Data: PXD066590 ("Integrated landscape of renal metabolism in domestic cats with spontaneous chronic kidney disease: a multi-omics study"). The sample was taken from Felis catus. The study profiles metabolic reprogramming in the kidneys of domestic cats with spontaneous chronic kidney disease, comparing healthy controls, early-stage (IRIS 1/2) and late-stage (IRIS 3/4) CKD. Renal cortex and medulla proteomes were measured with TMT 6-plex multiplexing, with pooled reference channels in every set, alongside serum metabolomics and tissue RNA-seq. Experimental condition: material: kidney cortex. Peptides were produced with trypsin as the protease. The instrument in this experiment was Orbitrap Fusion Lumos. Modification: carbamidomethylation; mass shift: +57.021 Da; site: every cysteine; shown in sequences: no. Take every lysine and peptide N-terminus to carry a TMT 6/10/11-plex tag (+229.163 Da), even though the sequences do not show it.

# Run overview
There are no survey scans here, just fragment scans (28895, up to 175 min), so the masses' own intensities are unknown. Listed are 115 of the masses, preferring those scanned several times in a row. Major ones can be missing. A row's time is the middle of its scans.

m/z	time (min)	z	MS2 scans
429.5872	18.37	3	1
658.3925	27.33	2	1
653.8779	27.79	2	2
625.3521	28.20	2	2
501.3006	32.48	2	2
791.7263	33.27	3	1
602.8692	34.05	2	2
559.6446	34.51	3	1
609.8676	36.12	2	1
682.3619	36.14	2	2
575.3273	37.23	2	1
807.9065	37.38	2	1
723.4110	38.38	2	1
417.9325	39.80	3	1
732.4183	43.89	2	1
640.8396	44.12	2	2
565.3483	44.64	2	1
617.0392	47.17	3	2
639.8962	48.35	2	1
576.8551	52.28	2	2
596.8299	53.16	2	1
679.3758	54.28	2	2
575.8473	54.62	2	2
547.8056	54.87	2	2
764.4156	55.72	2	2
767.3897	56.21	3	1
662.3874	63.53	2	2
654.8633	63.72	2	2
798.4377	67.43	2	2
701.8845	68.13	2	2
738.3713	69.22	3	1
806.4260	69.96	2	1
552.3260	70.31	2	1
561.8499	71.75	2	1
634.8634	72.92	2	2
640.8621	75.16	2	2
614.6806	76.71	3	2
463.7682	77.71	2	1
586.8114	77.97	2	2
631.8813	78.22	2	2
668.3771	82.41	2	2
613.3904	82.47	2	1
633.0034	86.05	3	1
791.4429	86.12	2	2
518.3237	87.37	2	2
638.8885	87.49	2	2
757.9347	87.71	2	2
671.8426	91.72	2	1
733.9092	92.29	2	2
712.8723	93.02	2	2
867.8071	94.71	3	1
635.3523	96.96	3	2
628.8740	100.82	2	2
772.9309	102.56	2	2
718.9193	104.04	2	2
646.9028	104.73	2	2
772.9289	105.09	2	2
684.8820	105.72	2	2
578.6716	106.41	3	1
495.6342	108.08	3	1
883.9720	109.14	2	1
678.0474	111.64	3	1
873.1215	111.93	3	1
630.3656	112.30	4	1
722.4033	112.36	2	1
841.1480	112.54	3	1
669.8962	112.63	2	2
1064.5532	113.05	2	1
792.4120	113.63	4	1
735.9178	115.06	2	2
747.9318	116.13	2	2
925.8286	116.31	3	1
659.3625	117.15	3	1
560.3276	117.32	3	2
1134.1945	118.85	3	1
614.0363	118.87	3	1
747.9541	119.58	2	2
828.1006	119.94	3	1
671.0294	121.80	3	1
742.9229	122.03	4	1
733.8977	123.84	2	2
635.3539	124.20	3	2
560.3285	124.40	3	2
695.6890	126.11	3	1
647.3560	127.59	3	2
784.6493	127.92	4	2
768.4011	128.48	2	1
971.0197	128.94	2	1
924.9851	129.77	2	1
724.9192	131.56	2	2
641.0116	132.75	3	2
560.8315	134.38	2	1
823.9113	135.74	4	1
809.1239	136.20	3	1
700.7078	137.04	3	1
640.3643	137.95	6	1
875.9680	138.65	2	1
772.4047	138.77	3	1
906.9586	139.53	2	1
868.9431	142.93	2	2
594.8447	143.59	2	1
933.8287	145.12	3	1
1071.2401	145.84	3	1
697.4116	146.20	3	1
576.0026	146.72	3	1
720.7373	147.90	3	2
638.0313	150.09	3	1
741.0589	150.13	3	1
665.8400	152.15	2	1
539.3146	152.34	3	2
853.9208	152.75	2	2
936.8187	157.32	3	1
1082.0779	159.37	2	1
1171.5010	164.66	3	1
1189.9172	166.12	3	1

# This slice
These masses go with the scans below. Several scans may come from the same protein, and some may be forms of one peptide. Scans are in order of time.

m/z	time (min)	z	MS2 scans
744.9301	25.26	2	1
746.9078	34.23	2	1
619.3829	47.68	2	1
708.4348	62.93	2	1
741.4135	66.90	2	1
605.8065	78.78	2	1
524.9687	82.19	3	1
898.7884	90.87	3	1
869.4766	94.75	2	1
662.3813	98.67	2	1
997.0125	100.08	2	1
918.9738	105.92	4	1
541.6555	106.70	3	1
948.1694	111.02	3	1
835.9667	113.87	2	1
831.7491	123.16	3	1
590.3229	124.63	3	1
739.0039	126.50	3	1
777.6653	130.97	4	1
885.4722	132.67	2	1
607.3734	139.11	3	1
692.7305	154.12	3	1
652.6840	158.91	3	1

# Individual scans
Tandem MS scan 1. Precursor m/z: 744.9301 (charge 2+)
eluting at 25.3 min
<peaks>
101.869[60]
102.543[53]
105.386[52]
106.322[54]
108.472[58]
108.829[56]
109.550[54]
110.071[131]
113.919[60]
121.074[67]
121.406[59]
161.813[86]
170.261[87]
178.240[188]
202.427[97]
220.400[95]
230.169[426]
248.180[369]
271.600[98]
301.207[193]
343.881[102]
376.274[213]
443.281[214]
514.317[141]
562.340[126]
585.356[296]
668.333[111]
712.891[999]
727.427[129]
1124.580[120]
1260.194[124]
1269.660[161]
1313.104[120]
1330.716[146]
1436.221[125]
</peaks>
Match: AAAAAAAGAGSGGK
Chance of being right: 0.90
Other contenders: none close
Fragment annotation: 376.27: y1, 301.21: b1, 443.28: b3, 514.32: b4, 585.36: b5, 727.43: b7, 230.17: intact tag

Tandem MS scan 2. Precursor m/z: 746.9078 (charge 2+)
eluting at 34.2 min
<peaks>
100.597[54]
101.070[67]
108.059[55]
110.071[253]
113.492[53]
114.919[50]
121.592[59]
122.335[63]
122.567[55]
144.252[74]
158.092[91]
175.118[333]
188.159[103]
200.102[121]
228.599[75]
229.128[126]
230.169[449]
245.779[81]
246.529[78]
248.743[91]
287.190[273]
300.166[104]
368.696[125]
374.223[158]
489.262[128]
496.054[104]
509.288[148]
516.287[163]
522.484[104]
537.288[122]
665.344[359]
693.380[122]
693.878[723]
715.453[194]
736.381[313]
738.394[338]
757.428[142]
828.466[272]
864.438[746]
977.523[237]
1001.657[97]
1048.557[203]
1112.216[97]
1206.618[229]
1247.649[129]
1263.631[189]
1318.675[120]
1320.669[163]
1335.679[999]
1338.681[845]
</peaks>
Match: GSYQAQIAQAAR
Chance of being right: 0.99
Other contenders: none close
Fragment annotation: 175.12: y1, 516.29: y5, 757.43: y7, 828.47: y8, 1206.62: y11, 287.19: b1, 374.22: b2, 537.29: b3, 665.34: b4, 736.38: b5, 864.44: b6, 977.52: b7, 1048.56: b8, 1247.65: b10, 158.09: y1-NH3, 229.13: y2-NH3, 300.17: y3-NH3, 509.29: a3, 738.39: precursor-NH3++, 200.10: internal-QA, 101.07: immonium Q, 230.17: intact tag

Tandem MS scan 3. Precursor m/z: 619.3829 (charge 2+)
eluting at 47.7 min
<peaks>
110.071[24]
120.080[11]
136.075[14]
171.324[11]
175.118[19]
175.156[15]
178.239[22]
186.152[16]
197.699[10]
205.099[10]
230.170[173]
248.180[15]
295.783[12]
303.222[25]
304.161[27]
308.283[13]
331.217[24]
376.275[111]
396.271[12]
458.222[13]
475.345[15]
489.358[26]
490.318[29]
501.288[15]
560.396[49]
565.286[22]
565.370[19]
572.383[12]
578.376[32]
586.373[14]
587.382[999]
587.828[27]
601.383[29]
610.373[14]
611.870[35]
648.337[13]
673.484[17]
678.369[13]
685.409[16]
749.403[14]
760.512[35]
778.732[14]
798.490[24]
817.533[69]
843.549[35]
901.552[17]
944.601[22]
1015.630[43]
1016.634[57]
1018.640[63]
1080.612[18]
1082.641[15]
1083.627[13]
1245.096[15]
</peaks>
Match: TM(ox)SIALK
Chance of being right: 0.90
Other contenders: none close
Fragment annotation: 376.28: y1, 489.36: y2, 560.40: y3, 673.48: y4, 760.51: y5, 331.22: b1, 565.29: b3, 678.37: b4, 749.40: b5, 843.55: y6-CH4SO, 501.29: b3-CH4SO, 685.41: b5-CH4SO, 798.49: b6-CH4SO, 303.22: a1, 587.38: precursor-CH4SO++, 610.37: precursor-H2O++, 230.17: intact tag

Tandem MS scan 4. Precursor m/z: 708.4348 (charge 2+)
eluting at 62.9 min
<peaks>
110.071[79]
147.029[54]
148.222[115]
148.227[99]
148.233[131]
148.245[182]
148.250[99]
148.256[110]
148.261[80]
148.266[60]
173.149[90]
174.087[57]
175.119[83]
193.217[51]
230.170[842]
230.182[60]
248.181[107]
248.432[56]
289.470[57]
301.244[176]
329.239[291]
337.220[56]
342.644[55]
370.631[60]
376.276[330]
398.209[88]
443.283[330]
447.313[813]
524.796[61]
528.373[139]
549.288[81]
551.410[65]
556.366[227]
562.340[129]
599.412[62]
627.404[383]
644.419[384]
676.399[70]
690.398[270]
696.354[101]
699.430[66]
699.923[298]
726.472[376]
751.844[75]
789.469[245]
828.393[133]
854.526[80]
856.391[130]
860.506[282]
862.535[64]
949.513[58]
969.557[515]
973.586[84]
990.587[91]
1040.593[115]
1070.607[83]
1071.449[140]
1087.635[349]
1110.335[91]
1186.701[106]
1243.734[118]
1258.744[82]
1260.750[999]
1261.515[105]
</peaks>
Match: VNLAVQDAK
Chance of being right: 0.99
Other contenders: none close
Fragment annotation: 376.28: y1, 447.31: y2, 562.34: y3, 690.40: y4, 789.47: y5, 860.51: y6, 973.59: y7, 1087.64: y8, 329.24: b1, 443.28: b2, 556.37: b3, 627.40: b4, 726.47: b5, 854.53: b6, 969.56: b7, 1040.59: b8, 1070.61: y8-NH3, 301.24: a1, 528.37: a3, 599.41: a4, 699.43: precursor-H2O++, 699.92: precursor-NH3++, 230.17: intact tag

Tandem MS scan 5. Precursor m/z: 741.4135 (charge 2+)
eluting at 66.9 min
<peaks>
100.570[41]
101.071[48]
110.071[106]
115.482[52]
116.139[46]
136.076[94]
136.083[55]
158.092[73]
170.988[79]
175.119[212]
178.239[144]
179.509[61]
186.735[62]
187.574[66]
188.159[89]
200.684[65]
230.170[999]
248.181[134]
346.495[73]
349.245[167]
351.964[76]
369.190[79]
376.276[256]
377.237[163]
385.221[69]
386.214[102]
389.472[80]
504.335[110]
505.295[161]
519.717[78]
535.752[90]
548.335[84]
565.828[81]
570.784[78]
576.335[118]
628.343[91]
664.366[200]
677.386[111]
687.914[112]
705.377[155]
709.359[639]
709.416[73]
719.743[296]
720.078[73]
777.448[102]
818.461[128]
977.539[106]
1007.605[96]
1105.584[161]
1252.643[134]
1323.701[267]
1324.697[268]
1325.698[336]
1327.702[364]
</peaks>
Match: FQAELCQK
Chance of being right: 0.99
Other contenders: none close
Fragment annotation: 376.28: y1, 504.34: y2, 664.37: y3, 777.45: y4, 977.54: y6, 1105.58: y7, 377.24: b1, 505.30: b2, 576.34: b3, 705.38: b4, 818.46: b5, 349.25: a1, 548.34: a3, 677.39: a4, 101.07: immonium Q, 230.17: intact tag

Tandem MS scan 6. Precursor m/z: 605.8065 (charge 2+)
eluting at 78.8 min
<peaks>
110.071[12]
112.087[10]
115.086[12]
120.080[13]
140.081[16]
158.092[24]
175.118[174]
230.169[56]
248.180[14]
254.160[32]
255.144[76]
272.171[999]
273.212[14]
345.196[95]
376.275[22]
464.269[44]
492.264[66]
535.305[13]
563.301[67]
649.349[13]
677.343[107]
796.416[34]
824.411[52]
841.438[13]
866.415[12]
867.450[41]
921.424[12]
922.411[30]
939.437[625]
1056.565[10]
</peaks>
Match: DFANFDPR
Chance of being right: 0.99
Other contenders: none close
Fragment annotation: 175.12: y1, 272.17: y2, 866.42: y7, 345.20: b1, 492.26: b2, 563.30: b3, 677.34: b4, 824.41: b5, 939.44: b6, 158.09: y1-NH3, 254.16: y2-H2O, 255.14: y2-NH3, 921.42: b6-H2O, 922.41: b6-NH3, 464.27: a2, 535.31: a3, 649.35: a4, 796.42: a5, 112.09: immonium R-NH3, 120.08: immonium F, 230.17: intact tag

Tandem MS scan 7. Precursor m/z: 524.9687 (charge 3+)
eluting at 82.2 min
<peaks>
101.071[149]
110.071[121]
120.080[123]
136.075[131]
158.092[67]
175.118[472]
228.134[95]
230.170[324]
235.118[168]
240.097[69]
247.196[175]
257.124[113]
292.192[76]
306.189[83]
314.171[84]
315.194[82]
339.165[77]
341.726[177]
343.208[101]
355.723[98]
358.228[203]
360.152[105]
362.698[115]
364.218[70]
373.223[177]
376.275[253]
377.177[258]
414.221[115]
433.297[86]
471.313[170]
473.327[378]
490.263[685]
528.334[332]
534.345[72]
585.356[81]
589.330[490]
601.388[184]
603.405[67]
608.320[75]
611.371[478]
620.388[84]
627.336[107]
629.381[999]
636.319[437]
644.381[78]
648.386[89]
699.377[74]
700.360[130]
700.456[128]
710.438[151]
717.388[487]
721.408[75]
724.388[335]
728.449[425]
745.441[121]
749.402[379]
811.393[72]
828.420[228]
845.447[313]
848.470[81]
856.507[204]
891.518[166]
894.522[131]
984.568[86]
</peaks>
Match: QLGTVQQVISDR
Chance of being right: 0.99
Other contenders: none close
Fragment annotation: 175.12: y1, 377.18: y3, 490.26: y4, 589.33: y5, 717.39: y6, 845.45: y7, 358.23: b1, 471.31: b2, 528.33: b3, 629.38: b4, 728.45: b5, 856.51: b6, 984.57: b7, 158.09: y1-NH3, 360.15: y3-NH3, 699.38: y6-H2O, 700.36: y6-NH3, 828.42: y7-NH3, 414.22: y7-H2O++, 611.37: b4-H2O, 710.44: b5-H2O, 601.39: a4, 700.46: a5, 228.13: internal-VQ, 257.12: internal-QQ, 101.07: immonium Q, 230.17: intact tag

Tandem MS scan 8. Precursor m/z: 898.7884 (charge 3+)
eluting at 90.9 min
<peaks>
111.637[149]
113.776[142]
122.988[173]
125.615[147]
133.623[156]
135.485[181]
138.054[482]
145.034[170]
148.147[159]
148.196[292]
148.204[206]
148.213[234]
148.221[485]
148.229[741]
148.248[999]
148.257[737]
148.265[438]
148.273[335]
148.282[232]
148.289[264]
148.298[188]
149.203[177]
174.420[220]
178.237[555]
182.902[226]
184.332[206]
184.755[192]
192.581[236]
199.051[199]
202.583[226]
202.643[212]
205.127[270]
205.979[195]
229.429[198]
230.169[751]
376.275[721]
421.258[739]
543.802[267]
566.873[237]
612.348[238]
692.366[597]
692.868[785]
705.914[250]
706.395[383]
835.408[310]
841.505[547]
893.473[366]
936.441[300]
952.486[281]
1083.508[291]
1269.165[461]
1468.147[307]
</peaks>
Match: RIINN(deam)GHSFNVEFDDSQDK
Chance of being right: 0.80
Other contenders: none close
Fragment annotation: 376.28: y1, 706.40: y4, 936.44: y6, 1083.51: y7, 841.51: b5, 421.26: b5++, 692.37: b10++, 230.17: intact tag, 692.87: b10++ M+1

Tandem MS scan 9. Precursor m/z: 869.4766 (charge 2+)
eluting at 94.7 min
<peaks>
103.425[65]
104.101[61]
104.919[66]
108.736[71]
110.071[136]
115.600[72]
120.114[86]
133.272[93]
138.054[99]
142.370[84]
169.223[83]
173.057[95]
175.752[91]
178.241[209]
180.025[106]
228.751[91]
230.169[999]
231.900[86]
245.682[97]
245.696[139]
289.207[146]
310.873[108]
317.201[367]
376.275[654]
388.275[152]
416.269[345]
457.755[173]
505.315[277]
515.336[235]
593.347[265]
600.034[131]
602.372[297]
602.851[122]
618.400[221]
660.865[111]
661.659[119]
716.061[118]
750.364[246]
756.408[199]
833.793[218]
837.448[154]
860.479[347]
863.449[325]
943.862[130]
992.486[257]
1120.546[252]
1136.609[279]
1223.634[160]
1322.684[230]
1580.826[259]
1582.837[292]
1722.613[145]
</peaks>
Match: SVSSCIEQLEK
Chance of being right: 0.99
Other contenders: none close
Fragment annotation: 376.28: y1, 505.32: y2, 618.40: y3, 1322.68: y9, 317.20: b1, 416.27: b2, 750.36: b5, 863.45: b6, 992.49: b7, 1120.55: b8, 289.21: a1, 388.28: a2, 230.17: intact tag

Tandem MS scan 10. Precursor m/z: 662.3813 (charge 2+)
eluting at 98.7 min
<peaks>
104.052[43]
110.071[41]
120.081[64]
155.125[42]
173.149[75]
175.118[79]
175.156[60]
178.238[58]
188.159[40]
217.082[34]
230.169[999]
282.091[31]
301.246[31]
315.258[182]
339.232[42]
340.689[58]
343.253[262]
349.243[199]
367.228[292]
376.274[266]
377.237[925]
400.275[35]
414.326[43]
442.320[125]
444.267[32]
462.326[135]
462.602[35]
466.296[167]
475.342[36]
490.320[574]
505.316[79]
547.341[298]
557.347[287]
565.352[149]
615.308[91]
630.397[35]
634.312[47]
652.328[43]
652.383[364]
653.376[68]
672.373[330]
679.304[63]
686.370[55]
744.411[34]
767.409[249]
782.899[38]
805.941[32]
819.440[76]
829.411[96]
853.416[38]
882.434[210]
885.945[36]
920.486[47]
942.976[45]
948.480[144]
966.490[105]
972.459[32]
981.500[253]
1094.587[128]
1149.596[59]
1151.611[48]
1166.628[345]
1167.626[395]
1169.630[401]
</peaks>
Match: LVDDFEK
Chance of being right: 0.99
Other contenders: none close
Fragment annotation: 376.27: y1, 505.32: y2, 652.38: y3, 767.41: y4, 882.43: y5, 981.50: y6, 343.25: b1, 442.32: b2, 557.35: b3, 672.37: b4, 819.44: b5, 948.48: b6, 315.26: a1, 414.33: a2, 920.49: a6, 653.38: precursor-H2O++, 120.08: immonium F, 230.17: intact tag

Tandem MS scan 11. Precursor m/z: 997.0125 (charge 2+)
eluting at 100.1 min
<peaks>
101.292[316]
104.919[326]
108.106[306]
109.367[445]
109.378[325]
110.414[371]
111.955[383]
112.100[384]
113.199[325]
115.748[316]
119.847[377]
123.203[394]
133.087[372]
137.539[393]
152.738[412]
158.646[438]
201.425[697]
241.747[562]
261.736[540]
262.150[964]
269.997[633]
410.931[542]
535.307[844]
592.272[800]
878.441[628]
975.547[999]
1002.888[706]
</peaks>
Match: FSALQQAVPTENTDSR
Chance of being right: 0.90
Other contenders: none close
Fragment annotation: 262.15: y2, 592.27: y5, 535.31: b3, 975.55: b7

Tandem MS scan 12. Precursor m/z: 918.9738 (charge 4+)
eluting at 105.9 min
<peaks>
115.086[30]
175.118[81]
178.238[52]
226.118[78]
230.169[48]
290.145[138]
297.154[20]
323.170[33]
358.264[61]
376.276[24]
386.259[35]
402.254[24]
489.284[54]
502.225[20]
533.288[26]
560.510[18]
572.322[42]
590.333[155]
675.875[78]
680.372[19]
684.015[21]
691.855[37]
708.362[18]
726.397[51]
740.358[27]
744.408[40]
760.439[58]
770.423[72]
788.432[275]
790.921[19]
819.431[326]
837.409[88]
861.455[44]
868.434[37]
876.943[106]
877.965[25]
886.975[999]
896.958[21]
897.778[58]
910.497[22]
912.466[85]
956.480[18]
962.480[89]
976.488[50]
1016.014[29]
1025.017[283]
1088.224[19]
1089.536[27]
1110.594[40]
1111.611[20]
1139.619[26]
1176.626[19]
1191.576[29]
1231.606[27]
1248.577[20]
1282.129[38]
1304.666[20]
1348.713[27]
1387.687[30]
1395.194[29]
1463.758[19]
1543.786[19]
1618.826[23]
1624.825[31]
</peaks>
Match: TASTPTPPQTGGGLEPQAN(deam)GETPQVAVVVRPDDR
Chance of being right: 0.40
Other contenders: none close
Fragment annotation: 175.12: y1, 290.15: y2, 502.23: y4, 675.88: y12++, 726.40: y13++, 790.92: y14++, 819.43: y15++, 876.94: y16++, 912.47: y17++, 976.49: y18++, 1025.02: y19++, 1089.54: y20++, 1231.61: y24++, 1282.13: y25++, 897.78: y26+++, 962.48: y28+++, 402.25: b2, 489.28: b3, 590.33: b4, 788.43: b6, 1110.59: b9, 1624.83: b15, 740.36: y6-NH3, 868.43: y16-NH3++, 1016.01: y19-H2O++, 572.32: b4-H2O, 770.42: b6-H2O, 760.44: a6, 226.12: internal-PQ, 297.15: internal-PQA, 323.17: internal-PPQ, 230.17: intact tag, 1111.61: b9 M+1

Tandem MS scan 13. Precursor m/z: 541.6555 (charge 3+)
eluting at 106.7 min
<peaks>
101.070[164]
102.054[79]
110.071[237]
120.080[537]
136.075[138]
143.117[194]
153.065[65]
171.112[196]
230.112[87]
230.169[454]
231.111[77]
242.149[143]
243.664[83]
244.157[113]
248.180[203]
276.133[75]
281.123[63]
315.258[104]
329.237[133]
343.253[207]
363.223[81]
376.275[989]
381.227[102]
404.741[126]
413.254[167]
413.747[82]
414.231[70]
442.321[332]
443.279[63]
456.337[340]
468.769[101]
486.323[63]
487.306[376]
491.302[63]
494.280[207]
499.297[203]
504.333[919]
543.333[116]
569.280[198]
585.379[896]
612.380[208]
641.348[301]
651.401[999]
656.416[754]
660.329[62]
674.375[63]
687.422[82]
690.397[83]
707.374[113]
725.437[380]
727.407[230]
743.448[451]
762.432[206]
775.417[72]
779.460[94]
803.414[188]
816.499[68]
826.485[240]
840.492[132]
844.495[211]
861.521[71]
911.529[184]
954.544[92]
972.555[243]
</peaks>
Match: LLEASTQFQK
Chance of being right: 0.99
Other contenders: none close
Fragment annotation: 376.28: y1, 504.33: y2, 651.40: y3, 779.46: y4, 343.25: b1, 456.34: b2, 585.38: b3, 656.42: b4, 743.45: b5, 844.50: b6, 972.56: b7, 486.32: y2-H2O, 487.31: y2-NH3, 244.16: y2-NH3++, 762.43: y4-NH3, 725.44: b5-H2O, 826.49: b6-H2O, 954.54: b7-H2O, 315.26: a1, 816.50: a6, 230.11: internal-TQ, 276.13: internal-QF, 101.07: immonium Q, 102.05: immonium E, 120.08: immonium F, 230.17: intact tag

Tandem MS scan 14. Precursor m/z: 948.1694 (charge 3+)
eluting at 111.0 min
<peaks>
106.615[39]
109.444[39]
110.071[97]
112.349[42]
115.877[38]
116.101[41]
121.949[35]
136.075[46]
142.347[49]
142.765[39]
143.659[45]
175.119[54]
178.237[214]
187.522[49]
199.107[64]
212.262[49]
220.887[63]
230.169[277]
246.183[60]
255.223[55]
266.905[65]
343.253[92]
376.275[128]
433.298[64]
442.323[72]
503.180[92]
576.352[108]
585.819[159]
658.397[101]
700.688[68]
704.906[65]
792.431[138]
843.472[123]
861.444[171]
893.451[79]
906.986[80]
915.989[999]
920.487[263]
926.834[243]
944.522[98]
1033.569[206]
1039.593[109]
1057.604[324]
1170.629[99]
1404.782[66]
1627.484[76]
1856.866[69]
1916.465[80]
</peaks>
Match: LVSEGQTLPEM(ox)EIHLQTDAEK
Chance of being right: 0.99
Other contenders: none close
Fragment annotation: 376.28: y1, 576.35: y3, 792.43: y5, 920.49: y6, 1033.57: y7, 1170.63: y8, 585.82: y8++, 893.45: y13++, 343.25: b1, 442.32: b2, 658.40: b4, 843.47: b6, 944.52: b7, 1057.60: b8, 861.44: y13-CH4SO++, 1039.59: b8-H2O, 926.83: precursor-CH4SO+++, 503.18: internal-PEM(ox)E, 110.07: immonium H, 230.17: intact tag

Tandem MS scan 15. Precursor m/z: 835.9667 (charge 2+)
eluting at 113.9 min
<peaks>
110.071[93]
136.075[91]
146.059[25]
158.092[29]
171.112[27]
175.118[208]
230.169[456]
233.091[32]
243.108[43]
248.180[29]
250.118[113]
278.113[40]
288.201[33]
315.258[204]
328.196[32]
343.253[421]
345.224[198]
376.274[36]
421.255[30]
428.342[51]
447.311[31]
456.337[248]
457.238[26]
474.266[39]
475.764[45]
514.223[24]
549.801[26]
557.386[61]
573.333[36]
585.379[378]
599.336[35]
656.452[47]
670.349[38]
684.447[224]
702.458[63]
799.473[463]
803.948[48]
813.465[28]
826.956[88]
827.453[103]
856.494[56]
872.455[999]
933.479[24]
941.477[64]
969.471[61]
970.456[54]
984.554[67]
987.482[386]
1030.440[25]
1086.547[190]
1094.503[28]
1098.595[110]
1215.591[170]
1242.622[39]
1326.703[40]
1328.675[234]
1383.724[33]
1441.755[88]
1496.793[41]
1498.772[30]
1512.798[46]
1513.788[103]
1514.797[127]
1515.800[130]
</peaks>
Match: NQLLQEELEGLR
Chance of being right: 0.90
Other contenders: none close
Fragment annotation: 175.12: y1, 288.20: y2, 345.22: y3, 474.27: y4, 1326.70: b9, 1383.72: b10, 1496.79: b11, 158.09: y1-NH3, 328.20: y3-NH3, 457.24: y4-NH3, 826.96: precursor-H2O++, 827.45: precursor-NH3++, 230.17: intact tag

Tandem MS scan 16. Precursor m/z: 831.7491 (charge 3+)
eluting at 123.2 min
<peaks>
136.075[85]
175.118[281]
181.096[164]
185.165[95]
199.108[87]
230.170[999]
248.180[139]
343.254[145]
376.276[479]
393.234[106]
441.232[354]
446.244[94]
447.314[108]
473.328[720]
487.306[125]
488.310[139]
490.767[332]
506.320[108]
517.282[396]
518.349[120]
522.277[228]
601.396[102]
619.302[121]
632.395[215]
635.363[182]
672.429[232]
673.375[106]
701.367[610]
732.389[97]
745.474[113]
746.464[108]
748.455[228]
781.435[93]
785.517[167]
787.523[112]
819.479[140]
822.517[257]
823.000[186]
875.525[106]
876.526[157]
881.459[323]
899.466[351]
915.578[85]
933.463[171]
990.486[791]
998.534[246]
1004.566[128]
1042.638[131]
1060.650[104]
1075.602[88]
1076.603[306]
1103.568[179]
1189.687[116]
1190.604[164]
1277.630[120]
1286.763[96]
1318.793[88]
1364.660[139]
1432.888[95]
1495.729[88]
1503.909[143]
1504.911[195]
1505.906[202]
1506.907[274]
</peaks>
Match: SAEPSPTVMSSSLGSNLSELDR
Chance of being right: 0.99
Other contenders: none close
Fragment annotation: 175.12: y1, 619.30: y5, 732.39: y6, 933.46: y8, 990.49: y9, 1103.57: y10, 1190.60: y11, 1277.63: y12, 1364.66: y13, 517.28: b3, 701.37: b5, 899.47: b7, 998.53: b8, 881.46: b7-H2O, 673.38: a5, 230.17: intact tag

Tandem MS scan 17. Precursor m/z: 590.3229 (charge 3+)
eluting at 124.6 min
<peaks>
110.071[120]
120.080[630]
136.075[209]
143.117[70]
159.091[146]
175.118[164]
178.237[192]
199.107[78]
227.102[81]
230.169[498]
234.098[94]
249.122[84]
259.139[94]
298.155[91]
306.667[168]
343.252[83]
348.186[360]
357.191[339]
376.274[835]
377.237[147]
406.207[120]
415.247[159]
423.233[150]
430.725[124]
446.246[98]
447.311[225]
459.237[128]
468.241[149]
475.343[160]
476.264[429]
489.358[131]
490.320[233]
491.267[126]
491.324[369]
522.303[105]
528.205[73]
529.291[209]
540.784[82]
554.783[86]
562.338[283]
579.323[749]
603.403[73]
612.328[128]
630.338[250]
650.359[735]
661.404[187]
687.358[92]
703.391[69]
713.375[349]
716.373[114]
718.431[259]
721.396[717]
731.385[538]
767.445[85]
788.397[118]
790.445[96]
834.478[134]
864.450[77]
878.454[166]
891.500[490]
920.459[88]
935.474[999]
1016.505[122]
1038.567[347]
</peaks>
Match: ANNTTFGLAAGVFTR
Chance of being right: 0.99
Other contenders: none close
Fragment annotation: 175.12: y1, 423.23: y3, 522.30: y4, 579.32: y5, 650.36: y6, 721.40: y7, 834.48: y8, 891.50: y9, 1038.57: y10, 415.25: b2, 529.29: b3, 630.34: b4, 731.39: b5, 878.45: b6, 935.47: b7, 259.14: y2-NH3, 406.21: y3-NH3, 703.39: y7-H2O, 612.33: b4-H2O, 713.38: b5-H2O, 249.12: internal-TF, 348.19: internal-VFT, 120.08: immonium F, 230.17: intact tag

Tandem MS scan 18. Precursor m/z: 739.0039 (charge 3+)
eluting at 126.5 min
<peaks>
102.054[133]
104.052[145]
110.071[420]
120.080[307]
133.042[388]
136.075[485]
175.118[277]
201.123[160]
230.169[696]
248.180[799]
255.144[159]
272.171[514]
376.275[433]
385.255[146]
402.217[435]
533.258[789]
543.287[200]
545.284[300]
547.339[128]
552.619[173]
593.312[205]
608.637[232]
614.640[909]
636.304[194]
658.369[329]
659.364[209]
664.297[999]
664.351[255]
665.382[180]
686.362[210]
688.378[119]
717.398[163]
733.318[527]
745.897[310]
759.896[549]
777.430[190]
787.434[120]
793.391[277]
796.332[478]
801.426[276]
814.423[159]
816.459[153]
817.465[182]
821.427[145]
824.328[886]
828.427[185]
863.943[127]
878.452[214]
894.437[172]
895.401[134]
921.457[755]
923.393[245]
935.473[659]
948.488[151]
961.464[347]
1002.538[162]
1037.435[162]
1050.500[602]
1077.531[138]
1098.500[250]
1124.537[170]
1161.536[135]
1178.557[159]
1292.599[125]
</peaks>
Match: GDMMCVNQN(deam)GGYLCIPR
Chance of being right: 0.90
Other contenders: none close
Fragment annotation: 175.12: y1, 272.17: y2, 385.26: y3, 545.28: y4, 658.37: y5, 821.43: y6, 878.45: y7, 935.47: y8, 1050.50: y9, 1178.56: y10, 1292.60: y11, 402.22: b2, 533.26: b3, 664.30: b4, 824.33: b5, 923.39: b6, 1037.44: b7, 255.14: y2-NH3, 1161.54: y10-NH3, 636.30: a4, 796.33: a5, 895.40: a6, 733.32: precursor-NH3+++, 104.05: immonium M, 133.04: immonium C(cam), 136.08: immonium Y, 230.17: intact tag, 659.36: y5 M+1

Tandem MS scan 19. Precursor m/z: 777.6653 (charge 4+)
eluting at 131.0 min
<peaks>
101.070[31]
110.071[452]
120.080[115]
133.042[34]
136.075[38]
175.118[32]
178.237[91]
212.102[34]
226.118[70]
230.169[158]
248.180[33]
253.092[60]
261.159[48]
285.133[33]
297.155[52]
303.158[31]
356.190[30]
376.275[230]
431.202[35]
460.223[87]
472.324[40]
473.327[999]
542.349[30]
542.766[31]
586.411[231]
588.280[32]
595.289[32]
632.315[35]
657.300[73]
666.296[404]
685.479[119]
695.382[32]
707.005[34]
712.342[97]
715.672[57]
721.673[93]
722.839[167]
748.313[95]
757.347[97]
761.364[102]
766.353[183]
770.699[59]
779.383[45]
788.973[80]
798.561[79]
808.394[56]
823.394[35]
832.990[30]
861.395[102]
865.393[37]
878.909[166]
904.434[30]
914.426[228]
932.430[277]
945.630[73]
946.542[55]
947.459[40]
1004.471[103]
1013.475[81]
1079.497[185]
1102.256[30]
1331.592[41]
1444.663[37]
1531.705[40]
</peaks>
Match: DDQCLAFHDISPQAPTHFLVIPK
Chance of being right: 0.99
Other contenders: none close
Fragment annotation: 376.28: y1, 473.33: y2, 586.41: y3, 685.48: y4, 798.56: y5, 945.63: y6, 788.97: y12++, 946.54: y15++, 460.22: b2, 588.28: b3, 748.31: b4, 861.40: b5, 932.43: b6, 1079.50: b7, 1331.59: b9, 666.30: b9++, 1444.66: b10, 722.84: b10++, 1531.71: b11, 766.35: b11++, 878.91: b13++, 914.43: b14++, 1013.48: b16++, 721.67: b17+++, 770.70: b18+++, 808.39: b19+++, 757.35: b11-H2O++, 1004.47: b16-H2O++, 904.43: a6, 226.12: internal-PQ, 253.09: internal-HD, 261.16: internal-FL, 285.13: internal-FH, 297.16: internal-PQA, 632.32: internal-PQAPTH, 695.38: internal-PTHFLV, 101.07: immonium Q, 110.07: immonium H, 120.08: immonium F, 133.04: immonium C(cam), 230.17: intact tag

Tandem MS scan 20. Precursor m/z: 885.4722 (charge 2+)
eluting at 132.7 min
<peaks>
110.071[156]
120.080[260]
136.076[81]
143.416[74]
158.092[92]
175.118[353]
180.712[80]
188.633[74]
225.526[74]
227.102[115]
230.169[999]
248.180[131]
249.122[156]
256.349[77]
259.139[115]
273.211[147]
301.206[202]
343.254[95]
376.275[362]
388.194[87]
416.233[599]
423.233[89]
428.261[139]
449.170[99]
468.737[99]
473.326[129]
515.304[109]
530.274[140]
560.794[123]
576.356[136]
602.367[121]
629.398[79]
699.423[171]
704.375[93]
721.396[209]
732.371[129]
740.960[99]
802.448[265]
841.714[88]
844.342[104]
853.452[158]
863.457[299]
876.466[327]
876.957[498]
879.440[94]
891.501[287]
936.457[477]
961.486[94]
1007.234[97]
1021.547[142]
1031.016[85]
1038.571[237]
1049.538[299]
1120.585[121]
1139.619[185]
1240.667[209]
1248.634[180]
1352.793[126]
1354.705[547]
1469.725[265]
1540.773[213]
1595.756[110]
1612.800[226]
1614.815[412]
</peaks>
Against scan 17, this peptide measures about 0.98 Da heavier. The peaks in common include that scan's y1, y3, y7, y9 and y10. Shifted by that mass: that scan's b2 to 416.23, b3 to 530.27, b5 to 732.37, b6 to 879.44, b7 to 936.46.
Match: AN(deam)NTTFGLAAGVFTR
Chance of being right: 0.99
Other contenders: none close
Fragment annotation: 175.12: y1, 423.23: y3, 721.40: y7, 891.50: y9, 1038.57: y10, 1139.62: y11, 1240.67: y12, 1354.71: y13, 1469.73: y14, 301.21: b1, 416.23: b2, 530.27: b3, 732.37: b5, 879.44: b6, 936.46: b7, 1049.54: b8, 1120.59: b9, 1248.63: b11, 158.09: y1-NH3, 259.14: y2-NH3, 704.38: y7-NH3, 1021.55: y10-NH3, 273.21: a1, 876.47: precursor-H2O++, 876.96: precursor-NH3++, 249.12: internal-TF, 120.08: immonium F, 230.17: intact tag

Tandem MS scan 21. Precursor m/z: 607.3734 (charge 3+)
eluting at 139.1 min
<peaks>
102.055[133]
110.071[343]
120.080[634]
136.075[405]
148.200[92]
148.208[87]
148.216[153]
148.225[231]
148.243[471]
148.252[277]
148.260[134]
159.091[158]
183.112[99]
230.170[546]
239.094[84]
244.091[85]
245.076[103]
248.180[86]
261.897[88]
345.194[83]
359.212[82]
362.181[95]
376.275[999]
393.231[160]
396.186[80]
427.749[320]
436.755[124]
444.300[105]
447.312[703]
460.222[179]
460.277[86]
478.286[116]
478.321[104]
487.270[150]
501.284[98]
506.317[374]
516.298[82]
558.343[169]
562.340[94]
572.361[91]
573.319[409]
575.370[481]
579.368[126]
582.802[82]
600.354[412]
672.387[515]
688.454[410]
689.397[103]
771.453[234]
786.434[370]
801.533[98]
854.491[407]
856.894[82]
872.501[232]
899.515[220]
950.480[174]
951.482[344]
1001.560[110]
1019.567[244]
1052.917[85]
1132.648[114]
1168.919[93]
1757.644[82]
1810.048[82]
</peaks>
Match: QSQVVTFILQAK
Chance of being right: 0.99
Other contenders: none close
Fragment annotation: 376.28: y1, 447.31: y2, 575.37: y3, 688.45: y4, 801.53: y5, 573.32: b3, 672.39: b4, 771.45: b5, 872.50: b6, 1019.57: b7, 1132.65: b8, 558.34: y3-NH3, 854.49: b6-H2O, 1001.56: b7-H2O, 120.08: immonium F, 230.17: intact tag

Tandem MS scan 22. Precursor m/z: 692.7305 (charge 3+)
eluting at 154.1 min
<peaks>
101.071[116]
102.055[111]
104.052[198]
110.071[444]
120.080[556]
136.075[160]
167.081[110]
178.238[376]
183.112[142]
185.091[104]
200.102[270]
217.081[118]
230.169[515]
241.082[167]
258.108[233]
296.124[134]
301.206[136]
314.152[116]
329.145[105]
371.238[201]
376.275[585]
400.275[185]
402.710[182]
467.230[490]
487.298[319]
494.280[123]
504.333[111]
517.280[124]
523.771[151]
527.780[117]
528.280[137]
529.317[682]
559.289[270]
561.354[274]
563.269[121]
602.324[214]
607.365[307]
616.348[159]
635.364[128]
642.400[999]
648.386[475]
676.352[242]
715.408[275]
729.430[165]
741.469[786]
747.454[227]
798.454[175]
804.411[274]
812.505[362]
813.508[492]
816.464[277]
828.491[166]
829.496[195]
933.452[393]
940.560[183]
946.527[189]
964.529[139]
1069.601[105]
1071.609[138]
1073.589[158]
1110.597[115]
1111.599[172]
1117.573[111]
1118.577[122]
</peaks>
Match: DMSIQELAVLVSGQK
Chance of being right: 0.99
Other contenders: none close
Fragment annotation: 376.28: y1, 504.33: y2, 561.35: y3, 648.39: y4, 747.45: y5, 563.27: b3, 676.35: b4, 804.41: b5, 933.45: b6, 1117.57: b8, 101.07: immonium Q, 102.06: immonium E, 104.05: immonium M, 230.17: intact tag, 1118.58: b8 M+1

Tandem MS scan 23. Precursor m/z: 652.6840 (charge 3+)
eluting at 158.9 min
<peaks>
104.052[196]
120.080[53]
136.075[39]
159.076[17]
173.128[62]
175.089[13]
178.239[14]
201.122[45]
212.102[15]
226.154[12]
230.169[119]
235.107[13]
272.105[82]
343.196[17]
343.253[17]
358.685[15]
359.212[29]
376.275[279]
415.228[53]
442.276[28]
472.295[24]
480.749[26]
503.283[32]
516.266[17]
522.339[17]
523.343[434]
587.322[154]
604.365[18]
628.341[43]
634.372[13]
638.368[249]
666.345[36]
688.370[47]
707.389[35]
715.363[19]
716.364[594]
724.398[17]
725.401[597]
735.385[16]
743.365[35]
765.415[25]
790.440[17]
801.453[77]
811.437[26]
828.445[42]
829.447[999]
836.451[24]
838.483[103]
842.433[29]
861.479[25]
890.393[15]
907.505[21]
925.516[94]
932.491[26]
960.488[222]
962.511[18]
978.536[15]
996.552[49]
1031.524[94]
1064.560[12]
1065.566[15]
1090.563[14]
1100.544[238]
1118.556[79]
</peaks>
Match: ELDELMASLSDFK
Chance of being right: 0.99
Other contenders: none close
Fragment annotation: 376.28: y1, 523.34: y2, 638.37: y3, 725.40: y4, 838.48: y5, 925.52: y6, 996.55: y7, 359.21: b1, 472.30: b2, 587.32: b3, 716.36: b4, 829.45: b5, 960.49: b6, 1031.52: b7, 1118.56: b8, 707.39: y4-H2O, 907.51: y6-H2O, 978.54: y7-H2O, 811.44: b5-H2O, 1100.54: b8-H2O, 688.37: a4, 801.45: a5, 932.49: a6, 1090.56: a8, 159.08: internal-AS, 173.13: internal-SL-CO, 201.12: internal-SL, 104.05: immonium M, 120.08: immonium F, 230.17: intact tag

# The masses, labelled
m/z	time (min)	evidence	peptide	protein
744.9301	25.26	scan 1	AAAAAAAGAGSGGK	SLC12A2
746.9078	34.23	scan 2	GSYQAQIAQAAR	ACSS1
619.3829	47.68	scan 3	TM(ox)SIALK	DBT
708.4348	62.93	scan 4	VNLAVQDAK	ALDH9A1
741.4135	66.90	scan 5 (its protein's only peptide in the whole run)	FQAELCQK	Solute carrier organic anion transporter family member (A0ABI7XVV3) (rests on one peptide)
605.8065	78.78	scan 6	DFANFDPR	CA2
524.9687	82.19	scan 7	QLGTVQQVISDR	COL6A3
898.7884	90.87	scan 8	RIINN(deam)GHSFNVEFDDSQDK (uncertain)	CA2, if the peptide is right
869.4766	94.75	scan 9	SVSSCIEQLEK	HIP1
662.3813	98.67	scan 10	LVDDFEK	ATP5PD
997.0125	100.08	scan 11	FSALQQAVPTENTDSR	EIF4G1
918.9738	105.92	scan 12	TASTPTPPQTGGGLEPQAN(deam)GETPQVAVVVRPDDR (only a guess)	EIF4G1, if the peptide is right
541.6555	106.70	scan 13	LLEASTQFQK	SLC12A2
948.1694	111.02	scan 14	LVSEGQTLPEM(ox)EIHLQTDAEK	TRAP1
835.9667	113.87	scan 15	NQLLQEELEGLR	PPL
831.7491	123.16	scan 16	SAEPSPTVMSSSLGSNLSELDR	PXN
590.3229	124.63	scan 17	ANNTTFGLAAGVFTR	ALDH9A1
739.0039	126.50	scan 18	GDMMCVNQN(deam)GGYLCIPR	FBLN5
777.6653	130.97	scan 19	DDQCLAFHDISPQAPTHFLVIPK	HINT1
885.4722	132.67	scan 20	AN(deam)NTTFGLAAGVFTR	ALDH9A1
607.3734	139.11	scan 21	QSQVVTFILQAK	COL6A3
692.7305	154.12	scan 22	DMSIQELAVLVSGQK	PPL
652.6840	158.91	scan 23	ELDELMASLSDFK	PXN

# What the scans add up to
- Scans 1 and 13: 2 peptides of Solute carrier family 12 member 2 (SLC12A2, A0ABI7YV03). These scans cover residues 93-106 and 1000-1009 of its 1204 residues.
- Scans 4, 17 and 20: 2 peptides of Aldehyde dehydrogenase domain-containing protein (ALDH9A1, A0ABI7W1M2). These scans cover residues 75-83 and 436-450 of its 518 residues.
- Scans 7 and 21: 2 peptides of Collagen type VI alpha 3 chain (COL6A3, A0ABI7X184). These scans cover residues 759-770 and 987-998 of its 2972 residues.
- Scans 15 and 22: 2 peptides of Periplakin (PPL, A0ABI7WEE3). These scans cover residues 977-988 and 1755-1769 of its 1769 residues.
- Scans 16 and 23: 2 peptides of Paxillin (PXN, A0ABI7ZX44). These scans cover residues 126-147 and 265-277 of its 1089 residues.